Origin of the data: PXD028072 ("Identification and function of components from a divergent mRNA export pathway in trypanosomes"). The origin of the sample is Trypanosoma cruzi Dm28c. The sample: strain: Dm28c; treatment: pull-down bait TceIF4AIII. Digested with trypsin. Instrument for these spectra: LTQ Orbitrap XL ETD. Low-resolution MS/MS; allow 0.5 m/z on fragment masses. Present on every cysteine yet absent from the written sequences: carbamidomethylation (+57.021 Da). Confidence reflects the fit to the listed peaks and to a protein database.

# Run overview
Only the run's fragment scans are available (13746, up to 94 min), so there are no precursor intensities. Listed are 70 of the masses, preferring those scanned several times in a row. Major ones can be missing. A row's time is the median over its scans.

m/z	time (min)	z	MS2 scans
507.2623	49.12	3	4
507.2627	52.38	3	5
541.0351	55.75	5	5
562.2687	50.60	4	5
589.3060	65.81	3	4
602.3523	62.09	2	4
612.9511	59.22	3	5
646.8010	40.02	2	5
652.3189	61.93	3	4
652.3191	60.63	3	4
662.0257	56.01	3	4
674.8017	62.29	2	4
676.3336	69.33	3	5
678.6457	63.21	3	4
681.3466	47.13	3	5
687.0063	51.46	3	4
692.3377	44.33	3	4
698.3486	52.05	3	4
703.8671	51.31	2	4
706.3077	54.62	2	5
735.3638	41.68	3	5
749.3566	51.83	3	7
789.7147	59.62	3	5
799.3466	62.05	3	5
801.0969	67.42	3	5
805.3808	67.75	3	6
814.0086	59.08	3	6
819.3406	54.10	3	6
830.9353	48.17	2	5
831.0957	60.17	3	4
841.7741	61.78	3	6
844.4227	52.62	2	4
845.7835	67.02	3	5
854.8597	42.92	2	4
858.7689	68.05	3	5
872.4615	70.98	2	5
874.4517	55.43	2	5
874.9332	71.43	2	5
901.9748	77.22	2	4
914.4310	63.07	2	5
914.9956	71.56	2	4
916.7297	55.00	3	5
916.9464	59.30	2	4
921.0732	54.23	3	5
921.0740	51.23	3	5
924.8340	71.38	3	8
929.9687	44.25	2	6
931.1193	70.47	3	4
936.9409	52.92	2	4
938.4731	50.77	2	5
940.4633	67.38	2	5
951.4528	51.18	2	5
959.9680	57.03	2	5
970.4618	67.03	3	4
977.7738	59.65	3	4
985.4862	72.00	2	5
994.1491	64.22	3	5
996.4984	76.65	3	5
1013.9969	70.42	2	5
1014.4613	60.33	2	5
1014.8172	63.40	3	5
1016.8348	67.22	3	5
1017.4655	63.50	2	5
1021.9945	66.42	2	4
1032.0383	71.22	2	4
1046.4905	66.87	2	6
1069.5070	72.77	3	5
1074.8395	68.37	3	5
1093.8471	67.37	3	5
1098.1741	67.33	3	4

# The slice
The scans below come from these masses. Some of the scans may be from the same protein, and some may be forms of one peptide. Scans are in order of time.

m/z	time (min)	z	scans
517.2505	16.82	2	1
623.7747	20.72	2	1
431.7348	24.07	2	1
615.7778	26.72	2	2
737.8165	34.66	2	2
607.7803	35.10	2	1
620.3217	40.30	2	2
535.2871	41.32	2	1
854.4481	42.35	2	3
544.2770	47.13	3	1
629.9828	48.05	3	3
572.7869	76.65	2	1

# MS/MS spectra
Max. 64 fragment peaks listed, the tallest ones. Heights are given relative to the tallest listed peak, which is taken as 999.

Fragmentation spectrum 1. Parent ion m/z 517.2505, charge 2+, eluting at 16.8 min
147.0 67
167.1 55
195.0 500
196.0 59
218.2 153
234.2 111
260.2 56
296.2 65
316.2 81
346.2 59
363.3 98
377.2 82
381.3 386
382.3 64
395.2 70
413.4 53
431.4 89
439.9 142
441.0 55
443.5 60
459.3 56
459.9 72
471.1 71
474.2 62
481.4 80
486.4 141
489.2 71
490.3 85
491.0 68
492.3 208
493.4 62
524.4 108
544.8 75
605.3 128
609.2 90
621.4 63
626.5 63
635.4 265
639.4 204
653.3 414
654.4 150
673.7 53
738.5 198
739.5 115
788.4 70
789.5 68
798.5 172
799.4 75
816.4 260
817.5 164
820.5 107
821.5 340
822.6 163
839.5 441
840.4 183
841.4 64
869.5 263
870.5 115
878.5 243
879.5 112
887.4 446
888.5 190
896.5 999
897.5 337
Assigned peaks: 218.2 y2+ +AK | 381.3 y3+ +Y | 639.4 y5+ +EE | 738.5 y6+ +V | 839.5 y7+ +T | 896.5 y8+ +G | 195.0 b2+ +HG | 296.2 b3+ +T | 395.2 b4+ +V | 524.4 b5+ +E | 653.3 b6+ +E | 816.4 b7+ +Y | 887.4 b8+ +A | 363.3 y3-H2O+ | 492.3 y4-H2O+ | 621.4 y5-H2O+ | 377.2 b4-H2O+ | 635.4 b6-H2O+ | 798.5 b7-H2O+ | 869.5 b8-H2O+ | 167.1 a2+ | 788.4 a7+ | 382.3 y3+ 13C | 493.4 y4-H2O+ 13C | 654.4 b6+ 13C | 739.5 y6+ 13C | 799.4 b7-H2O+ 13C | 817.5 b7+ 13C | 840.4 y7+ 13C | 870.5 b8-H2O+ 13C | 888.5 b8+ 13C | 897.5 y8+ 13C
Sequence: HGTVEEYAK, probability 99%
Source protein: Glutamate dehydrogenase (C4B63_57g131, O61083)

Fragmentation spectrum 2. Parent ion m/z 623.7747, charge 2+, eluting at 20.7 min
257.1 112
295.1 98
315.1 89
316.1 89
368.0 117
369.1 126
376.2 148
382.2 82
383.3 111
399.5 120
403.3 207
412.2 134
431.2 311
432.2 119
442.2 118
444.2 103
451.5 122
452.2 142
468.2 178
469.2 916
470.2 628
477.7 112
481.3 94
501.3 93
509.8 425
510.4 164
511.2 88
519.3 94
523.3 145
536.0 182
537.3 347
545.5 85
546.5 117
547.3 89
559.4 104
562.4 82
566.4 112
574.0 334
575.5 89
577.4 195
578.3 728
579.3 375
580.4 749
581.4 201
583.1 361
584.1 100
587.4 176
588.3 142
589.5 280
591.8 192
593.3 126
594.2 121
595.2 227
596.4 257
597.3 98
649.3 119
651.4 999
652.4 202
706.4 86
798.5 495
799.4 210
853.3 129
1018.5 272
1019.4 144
Assigned peaks: 376.2 y3+ +TQK | 523.3 y4+ +M[+15.9949] | 580.4 y5+ +G | 651.4 y6+ +A | 798.5 y7+ +M[+15.9949] | 481.3 y8++ +Y | 1018.5 y9+ +G | 509.8 y9++ | 559.4 y10++ +V | 596.4 b5+ | 562.4 y5-H2O+ | 431.2 b4-H2O+ | 578.3 b5-H2O+ | 649.3 b6-H2O+ | 706.4 b7-H2O+ | 853.3 b8-H2O+ | 432.2 b4-H2O+ 13C | 581.4 y5+ 13C | 597.3 b5+ 13C | 652.4 y6+ 13C | 799.4 y7+ 13C | 1019.4 y9+ 13C
Sequence: EVGYM[+15.9949]AGM[+15.9949]TQK, probability 99%
Source protein: Glutamate dehydrogenase (C4B63_57g131, O61083)

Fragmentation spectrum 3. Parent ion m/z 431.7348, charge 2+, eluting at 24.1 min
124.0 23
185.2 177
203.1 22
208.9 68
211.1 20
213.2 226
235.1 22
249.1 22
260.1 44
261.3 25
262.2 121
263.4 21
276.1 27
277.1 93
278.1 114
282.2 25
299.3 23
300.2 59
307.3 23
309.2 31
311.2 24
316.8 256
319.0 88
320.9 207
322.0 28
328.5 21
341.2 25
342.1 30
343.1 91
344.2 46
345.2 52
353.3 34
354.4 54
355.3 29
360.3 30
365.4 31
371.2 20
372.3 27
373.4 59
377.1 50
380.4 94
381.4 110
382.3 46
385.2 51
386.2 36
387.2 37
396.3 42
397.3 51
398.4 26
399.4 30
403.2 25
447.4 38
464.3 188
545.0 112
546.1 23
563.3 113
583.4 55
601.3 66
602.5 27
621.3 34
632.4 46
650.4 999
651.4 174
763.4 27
Assigned peaks: 262.2 y2+ +SR | 377.1 y3+ +D | 464.3 y4+ +S | 563.3 y5+ +V | 650.4 y6+ +S | 763.4 y7+ +L | 213.2 b2+ +VL | 300.2 b3+ +S | 399.4 b4+ +V | 601.3 b6+ +SD | 316.8 y6-H2O++ | 381.4 b4-H2O+ | 583.4 b6-H2O+ | 185.2 a2+ | 602.5 b6+ 13C | 651.4 y6+ 13C
Sequence: VLSVSDSR, probability 99%
Source protein: Glutamate dehydrogenase (C4B63_57g131, O61083)

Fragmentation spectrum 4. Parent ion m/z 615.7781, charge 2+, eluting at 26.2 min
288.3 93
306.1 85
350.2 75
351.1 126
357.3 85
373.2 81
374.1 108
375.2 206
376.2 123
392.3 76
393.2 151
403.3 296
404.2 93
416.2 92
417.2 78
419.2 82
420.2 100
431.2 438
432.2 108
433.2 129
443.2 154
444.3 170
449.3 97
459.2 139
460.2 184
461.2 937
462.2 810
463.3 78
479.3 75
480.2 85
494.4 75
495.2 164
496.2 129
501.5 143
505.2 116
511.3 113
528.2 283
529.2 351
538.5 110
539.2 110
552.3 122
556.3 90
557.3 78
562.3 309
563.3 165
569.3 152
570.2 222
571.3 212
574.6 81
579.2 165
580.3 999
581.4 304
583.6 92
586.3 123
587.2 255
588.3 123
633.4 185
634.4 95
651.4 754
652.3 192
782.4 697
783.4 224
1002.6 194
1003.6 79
Compared with scan 2, this peptide measures about 15.99 Da lighter. Recurring here: scan 2's y3+, y5+ and y6+. Moved by the same mass: that scan's y7+ to 782.4, y9+ to 1002.6.
Assigned peaks: 376.2 y3+ +TQK | 580.3 y5+ +GM[+15.9949] | 651.4 y6+ +A | 782.4 y7+ +M | 1002.6 y9+ +GY | 449.3 b4+ | 431.2 b4-H2O+ | 562.3 b5-H2O+ | 552.3 a5+ | 633.4 b6-H2O+ or y6-H2O+ | 432.2 b4-H2O+ 13C | 581.4 y5+ 13C | 652.3 y6+ 13C | 783.4 y7+ 13C | 1003.6 y9+ 13C
Sequence: EVGYMAGM[+15.9949]TQK, probability 99%
Source protein: Glutamate dehydrogenase (C4B63_57g131, O61083)

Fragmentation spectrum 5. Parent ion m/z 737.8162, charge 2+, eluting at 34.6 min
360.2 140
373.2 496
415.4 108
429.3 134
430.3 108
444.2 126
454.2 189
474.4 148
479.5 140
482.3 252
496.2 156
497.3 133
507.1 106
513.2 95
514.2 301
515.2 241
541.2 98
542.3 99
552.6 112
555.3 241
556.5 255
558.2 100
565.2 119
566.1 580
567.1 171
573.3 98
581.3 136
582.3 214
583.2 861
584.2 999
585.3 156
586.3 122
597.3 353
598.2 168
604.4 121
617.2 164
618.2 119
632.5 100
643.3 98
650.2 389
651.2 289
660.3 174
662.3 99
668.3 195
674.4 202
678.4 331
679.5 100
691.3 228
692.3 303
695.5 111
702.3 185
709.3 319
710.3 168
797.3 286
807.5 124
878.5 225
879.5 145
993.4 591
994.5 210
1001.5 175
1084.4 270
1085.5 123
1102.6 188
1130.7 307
Assigned peaks: 373.2 y3+ +PEK | 474.4 y4+ +T | 678.4 y6+ +GF | 807.5 y7+ +E | 878.5 y8+ +A | 993.4 y9+ +D | 1130.7 y10+ +H | 566.1 y10++ | 695.5 y12++ +CV | 482.3 b4+ | 597.3 b5+ +D | 668.3 b6+ +A | 797.3 b7+ +E | 1001.5 b9+ +GF | 1102.6 b10+ +T | 660.3 y6-H2O+ | 650.2 b6-H2O+ | 1084.4 b10-H2O+ | 454.2 a4+ | 598.2 b5+ 13C | 679.5 y6+ 13C | 879.5 y8+ 13C | 994.5 y9+ 13C | 1085.5 b10-H2O+ 13C
Sequence: [+27.9949]-GCVHDAEGFTPEK, probability 85%
Source protein: Glutamate dehydrogenase (C4B63_57g131, O61083)

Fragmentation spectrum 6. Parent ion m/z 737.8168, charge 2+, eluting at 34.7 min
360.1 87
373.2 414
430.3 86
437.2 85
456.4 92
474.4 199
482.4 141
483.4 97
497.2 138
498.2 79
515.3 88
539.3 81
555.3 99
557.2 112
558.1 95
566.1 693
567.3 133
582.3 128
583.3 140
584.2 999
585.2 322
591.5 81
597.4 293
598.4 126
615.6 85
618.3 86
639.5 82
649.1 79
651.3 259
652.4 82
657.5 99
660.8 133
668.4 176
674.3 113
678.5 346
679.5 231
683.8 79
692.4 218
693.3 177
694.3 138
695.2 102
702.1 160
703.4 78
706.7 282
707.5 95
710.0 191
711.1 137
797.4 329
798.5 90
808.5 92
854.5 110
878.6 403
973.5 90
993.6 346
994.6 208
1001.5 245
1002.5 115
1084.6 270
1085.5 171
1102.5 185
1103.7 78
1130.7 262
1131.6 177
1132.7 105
Same precursor as scan 5 and at about the same time. Shared peaks include that scan's b10+, y3+, y4+, y6+, y8+, y9+, y10+ and y10++.
Assigned peaks: 373.2 y3+ +PEK | 474.4 y4+ +T | 678.5 y6+ +GF | 878.6 y8+ +AE | 993.6 y9+ +D | 1130.7 y10+ +H | 566.1 y10++ | 615.6 y11++ +V | 482.4 b4+ | 597.4 b5+ +D | 668.4 b6+ +A | 797.4 b7+ +E | 854.5 b8+ +G | 1001.5 b9+ +F | 1102.5 b10+ +T | 456.4 y4-H2O+ | 1084.6 b10-H2O+ | 598.4 b5+ 13C | 798.5 b7+ 13C | 994.6 y9+ 13C | 1002.5 b9+ 13C | 1085.5 b10-H2O+ 13C | 1103.7 b10+ 13C | 1131.6 y10+ 13C
Sequence: [+27.9949]-GCVHDAEGFTPEK, probability 85%
Source protein: Glutamate dehydrogenase (C4B63_57g131, O61083)

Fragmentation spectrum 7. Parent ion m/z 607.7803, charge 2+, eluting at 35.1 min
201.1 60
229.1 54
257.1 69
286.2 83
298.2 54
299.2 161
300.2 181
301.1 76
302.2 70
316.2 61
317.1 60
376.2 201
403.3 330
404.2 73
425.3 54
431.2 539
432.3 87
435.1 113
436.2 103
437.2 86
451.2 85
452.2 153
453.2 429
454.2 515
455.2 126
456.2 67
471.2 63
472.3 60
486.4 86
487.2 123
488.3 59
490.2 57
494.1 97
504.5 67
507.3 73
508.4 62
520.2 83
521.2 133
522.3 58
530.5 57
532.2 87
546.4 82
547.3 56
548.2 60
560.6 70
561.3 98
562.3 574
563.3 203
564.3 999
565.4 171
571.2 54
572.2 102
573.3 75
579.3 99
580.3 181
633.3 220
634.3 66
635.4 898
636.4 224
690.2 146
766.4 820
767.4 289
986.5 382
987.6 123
Relative to scan 4, this peptide measures about 16.00 Da lighter. The peaks in common include scan 4's y3+. Shifted by that mass: scan 4's y5+ to 564.3, y6+ to 635.4, y7+ to 766.4, y9+ to 986.5.
Assigned peaks: 376.2 y3+ +TQK | 507.3 y4+ +M | 564.3 y5+ +G | 635.4 y6+ +A | 766.4 y7+ +M | 986.5 y9+ +GY | 229.1 b2+ +EV | 286.2 b3+ +G | 580.3 b5+ +YM | 257.1 y2-H2O+ | 490.2 y4-NH3+ | 546.4 y5-H2O+ | 431.2 b4-H2O+ | 562.3 b5-H2O+ | 633.3 b6-H2O+ | 201.1 a2+ | 432.3 b4-H2O+ 13C | 563.3 b5-H2O+ 13C | 565.4 y5+ 13C | 634.3 b6-H2O+ 13C | 636.4 y6+ 13C | 767.4 y7+ 13C | 987.6 y9+ 13C
Sequence: EVGYMAGMTQK, probability 99%
Source protein: Glutamate dehydrogenase (C4B63_57g131, O61083)

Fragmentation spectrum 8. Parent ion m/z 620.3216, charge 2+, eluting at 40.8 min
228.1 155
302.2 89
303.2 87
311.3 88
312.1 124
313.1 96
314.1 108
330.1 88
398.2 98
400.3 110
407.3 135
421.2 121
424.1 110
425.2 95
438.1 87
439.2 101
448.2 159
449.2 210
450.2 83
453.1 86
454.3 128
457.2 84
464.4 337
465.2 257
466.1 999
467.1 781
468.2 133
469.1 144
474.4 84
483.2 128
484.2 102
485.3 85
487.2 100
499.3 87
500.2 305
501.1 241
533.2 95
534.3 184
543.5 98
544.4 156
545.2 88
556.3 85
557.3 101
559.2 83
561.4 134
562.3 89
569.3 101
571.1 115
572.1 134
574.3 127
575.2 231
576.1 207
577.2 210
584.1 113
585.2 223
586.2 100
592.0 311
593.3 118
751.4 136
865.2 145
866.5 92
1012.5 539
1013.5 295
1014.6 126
Assigned peaks: 407.3 y3+ +PYK | 464.4 y4+ +G | 577.2 y5+ +I | 751.4 y7+ +SS | 1012.5 y9+ +FN | 228.1 b2+ +VQ | 1013.5 y9+ 13C
Sequence: VQFNSSIGPYK, probability 99%
Source protein: Glutamate dehydrogenase (C4B63_57g131, O61083)

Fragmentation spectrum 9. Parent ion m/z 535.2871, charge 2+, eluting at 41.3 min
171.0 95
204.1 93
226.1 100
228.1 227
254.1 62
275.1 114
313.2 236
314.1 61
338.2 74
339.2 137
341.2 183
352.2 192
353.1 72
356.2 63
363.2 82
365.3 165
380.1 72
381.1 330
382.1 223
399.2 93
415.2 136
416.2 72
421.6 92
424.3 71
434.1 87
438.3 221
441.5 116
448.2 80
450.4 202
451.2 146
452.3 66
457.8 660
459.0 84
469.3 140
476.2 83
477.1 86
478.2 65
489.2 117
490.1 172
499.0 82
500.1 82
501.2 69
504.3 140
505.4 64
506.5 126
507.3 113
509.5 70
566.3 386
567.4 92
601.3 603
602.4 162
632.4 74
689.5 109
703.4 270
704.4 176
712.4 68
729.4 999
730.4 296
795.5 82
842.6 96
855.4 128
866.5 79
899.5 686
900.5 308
Assigned peaks: 204.1 y2+ +GK | 275.1 y3+ +A | 438.3 y4+ +Y | 601.3 y5+ +Y | 729.4 y6+ +Q | 365.3 y6++ | 842.6 y7+ +L | 899.5 y8+ +G | 450.4 y8++ | 171.0 b2+ +GL | 228.1 b3+ +G | 341.2 b4+ +L | 469.3 b5+ +Q | 632.4 b6+ +Y | 795.5 b7+ +Y | 866.5 b8+ +A | 712.4 y6-NH3+ | 313.2 a4+ | 602.4 y5+ 13C | 730.4 y6+ 13C | 900.5 y8+ 13C
Sequence: GLGLQYYAGK, probability 99%
Source protein: Glutamate dehydrogenase (C4B63_57g131, O61083)

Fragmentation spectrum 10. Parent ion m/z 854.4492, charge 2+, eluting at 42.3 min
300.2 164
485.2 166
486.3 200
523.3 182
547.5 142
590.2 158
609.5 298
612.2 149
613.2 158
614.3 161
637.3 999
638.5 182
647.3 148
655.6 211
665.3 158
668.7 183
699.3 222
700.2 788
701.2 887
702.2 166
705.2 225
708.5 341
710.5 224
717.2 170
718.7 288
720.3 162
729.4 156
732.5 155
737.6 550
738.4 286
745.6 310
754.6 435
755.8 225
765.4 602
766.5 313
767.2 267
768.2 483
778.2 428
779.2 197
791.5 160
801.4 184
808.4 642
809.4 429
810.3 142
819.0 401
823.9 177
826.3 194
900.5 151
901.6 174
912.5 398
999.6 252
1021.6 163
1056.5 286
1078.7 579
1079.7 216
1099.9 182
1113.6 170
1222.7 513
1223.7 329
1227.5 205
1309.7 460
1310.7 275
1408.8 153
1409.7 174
Assigned peaks: 609.5 y5+ | 737.6 y6+ +Q | 808.4 y7+ +A | 1021.6 y9+ +NV | 1078.7 y10+ +G | 1222.7 y12+ +GS | 1309.7 y13+ +S | 655.6 y13++ | 1408.8 y14+ +V | 705.2 y14++ | 754.6 y15++ +V | 300.2 b3+ +TVV | 486.3 b5+ +VS | 801.4 b9+ | 900.5 b10+ +V | 1099.9 b12+ +AQ | 791.5 y7-NH3+ | 612.2 b7-H2O+ or y12++ | 738.4 y6+ 13C | 809.4 y7+ 13C | 1079.7 y10+ 13C | 1223.7 y12+ 13C | 1310.7 y13+ 13C
Sequence: TVVVSGSGNVAQYAVEK, probability 99%
Source protein: Glutamate dehydrogenase (C4B63_57g131, O61083)

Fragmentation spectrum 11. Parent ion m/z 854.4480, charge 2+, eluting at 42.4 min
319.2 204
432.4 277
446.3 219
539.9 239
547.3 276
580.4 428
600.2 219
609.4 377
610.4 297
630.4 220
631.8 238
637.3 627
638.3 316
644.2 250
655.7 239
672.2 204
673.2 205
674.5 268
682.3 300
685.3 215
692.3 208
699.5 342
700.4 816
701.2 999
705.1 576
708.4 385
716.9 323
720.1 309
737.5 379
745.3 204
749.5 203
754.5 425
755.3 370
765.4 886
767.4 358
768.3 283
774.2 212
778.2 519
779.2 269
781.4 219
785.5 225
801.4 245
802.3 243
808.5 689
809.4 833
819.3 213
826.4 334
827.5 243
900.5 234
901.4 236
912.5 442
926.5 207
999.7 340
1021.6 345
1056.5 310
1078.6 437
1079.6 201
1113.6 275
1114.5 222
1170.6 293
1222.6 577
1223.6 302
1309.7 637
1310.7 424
Same precursor as scan 10 and at about the same time. Recurring here: that scan's y6+, y7+, y9+, y10+, y12+, y13+, y14++ and y15++.
Assigned peaks: 446.3 y4+ | 609.4 y5+ +Y | 737.5 y6+ +Q | 808.5 y7+ +A | 1021.6 y9+ +NV | 1078.6 y10+ +G | 539.9 y10++ | 1222.6 y12+ +GS | 1309.7 y13+ +S | 705.1 y14++ +V | 754.5 y15++ +V | 630.4 b7+ | 801.4 b9+ +GN | 900.5 b10+ +V | 1079.6 y10+ 13C | 1223.6 y12+ 13C | 1310.7 y13+ 13C
Sequence: TVVVSGSGNVAQYAVEK, probability 99%
Source protein: Glutamate dehydrogenase (C4B63_57g131, O61083)

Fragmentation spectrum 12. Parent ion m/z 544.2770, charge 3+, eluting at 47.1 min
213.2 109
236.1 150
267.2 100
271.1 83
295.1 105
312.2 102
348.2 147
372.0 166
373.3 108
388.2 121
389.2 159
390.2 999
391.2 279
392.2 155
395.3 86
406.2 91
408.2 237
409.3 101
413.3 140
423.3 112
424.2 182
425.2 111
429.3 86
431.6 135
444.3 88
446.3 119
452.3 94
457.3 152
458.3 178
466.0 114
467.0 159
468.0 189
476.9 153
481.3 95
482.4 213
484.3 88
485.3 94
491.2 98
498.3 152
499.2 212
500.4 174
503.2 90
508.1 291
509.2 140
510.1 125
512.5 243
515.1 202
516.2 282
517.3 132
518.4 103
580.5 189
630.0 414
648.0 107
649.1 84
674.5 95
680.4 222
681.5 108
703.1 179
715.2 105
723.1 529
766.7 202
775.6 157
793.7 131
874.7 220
Assigned peaks: 388.2 y3+ +VNR | 516.2 y4+ +Q | 580.5 y10++ | 630.0 y11++ +V | 723.1 y12++ +W | 373.3 b3+ +VSW | 498.3 y4-H2O+ | 444.3 b8++ or a4+ | 517.3 y4+ 13C
Sequence: VSWVDDKGEVQVNR, probability 99%
Source protein: Glutamate dehydrogenase (C4B63_57g131, O61083)

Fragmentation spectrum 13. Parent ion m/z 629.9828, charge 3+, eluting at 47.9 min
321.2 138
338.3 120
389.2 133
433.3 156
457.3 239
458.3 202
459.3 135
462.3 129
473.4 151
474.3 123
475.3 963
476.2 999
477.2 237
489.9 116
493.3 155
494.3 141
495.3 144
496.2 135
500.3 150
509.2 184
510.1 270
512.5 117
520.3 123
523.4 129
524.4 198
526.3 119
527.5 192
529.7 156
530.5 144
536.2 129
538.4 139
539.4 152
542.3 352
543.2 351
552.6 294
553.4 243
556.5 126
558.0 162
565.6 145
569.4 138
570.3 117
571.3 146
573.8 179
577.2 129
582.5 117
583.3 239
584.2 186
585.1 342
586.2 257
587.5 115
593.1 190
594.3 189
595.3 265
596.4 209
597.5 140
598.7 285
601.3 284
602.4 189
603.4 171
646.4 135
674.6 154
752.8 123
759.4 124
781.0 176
Assigned peaks: 646.4 y6+ | 582.5 y11++ | 674.6 y13++ +AI | 781.0 y16++ +GGV | 556.5 b13++ | 542.3 y5-NH3+
Sequence: AANAGGVAISGLEMSQNAAR, probability 90%
Source protein: Glutamate dehydrogenase (C4B63_57g131, O61083)

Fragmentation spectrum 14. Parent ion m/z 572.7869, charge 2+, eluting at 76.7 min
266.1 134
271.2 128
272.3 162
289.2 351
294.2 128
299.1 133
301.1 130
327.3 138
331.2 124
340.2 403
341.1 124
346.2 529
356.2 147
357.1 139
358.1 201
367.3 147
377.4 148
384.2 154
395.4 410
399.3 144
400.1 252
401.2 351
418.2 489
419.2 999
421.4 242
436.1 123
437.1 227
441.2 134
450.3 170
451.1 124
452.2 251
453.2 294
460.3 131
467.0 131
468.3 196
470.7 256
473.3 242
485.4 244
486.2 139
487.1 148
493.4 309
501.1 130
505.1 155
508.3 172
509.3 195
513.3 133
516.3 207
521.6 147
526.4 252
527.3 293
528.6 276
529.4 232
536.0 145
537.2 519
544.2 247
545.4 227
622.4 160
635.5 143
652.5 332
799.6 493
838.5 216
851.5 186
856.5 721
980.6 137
Assigned peaks: 294.2 y2+ +FK | 395.4 y3+ +T | 652.5 y5+ +EQ | 799.6 y6+ +F | 856.5 y7+ +G | 485.4 y8++ +L | 289.2 b2+ +[+27.9949]-FL | 346.2 b3+ +G | 493.4 b4+ +F | 622.4 b5+ +E | 851.5 b7+ +QT | 838.5 y7-H2O+ | 271.2 b2-H2O+ | 980.6 b8-H2O+
Sequence: [+27.9949]-FLGFEQTFK, probability 90%
Source protein: Glutamate dehydrogenase (C4B63_57g131, O61083)

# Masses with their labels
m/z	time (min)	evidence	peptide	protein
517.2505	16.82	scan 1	HGTVEEYAK	Glutamate dehydrogenase (O61083)
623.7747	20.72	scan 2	EVGYM[+15.9949]AGM[+15.9949]TQK	Glutamate dehydrogenase (O61083)
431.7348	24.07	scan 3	VLSVSDSR	Glutamate dehydrogenase (O61083)
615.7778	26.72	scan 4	EVGYMAGM[+15.9949]TQK	Glutamate dehydrogenase (O61083)
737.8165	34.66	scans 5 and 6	[+27.9949]-GCVHDAEGFTPEK	Glutamate dehydrogenase (O61083)
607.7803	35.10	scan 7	EVGYMAGMTQK	Glutamate dehydrogenase (O61083)
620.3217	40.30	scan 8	VQFNSSIGPYK	Glutamate dehydrogenase (O61083)
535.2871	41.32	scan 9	GLGLQYYAGK	Glutamate dehydrogenase (O61083)
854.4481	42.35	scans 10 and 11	TVVVSGSGNVAQYAVEK	Glutamate dehydrogenase (O61083)
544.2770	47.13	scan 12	VSWVDDKGEVQVNR	Glutamate dehydrogenase (O61083)
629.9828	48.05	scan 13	AANAGGVAISGLEMSQNAAR	Glutamate dehydrogenase (O61083)
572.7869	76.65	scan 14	[+27.9949]-FLGFEQTFK	Glutamate dehydrogenase (O61083)

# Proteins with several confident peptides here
- Scans 1, 2, 3, 4, 5, 6, 7, 8, 9, 10, 11, 12, 13 and 14: 10 peptides of Glutamate dehydrogenase (C4B63_57g131, O61083). These scans cover residues 65-78, 82-92, 108-116, 175-185, 234-250, 258-278, 290-308 and 371-390 of its 447 residues.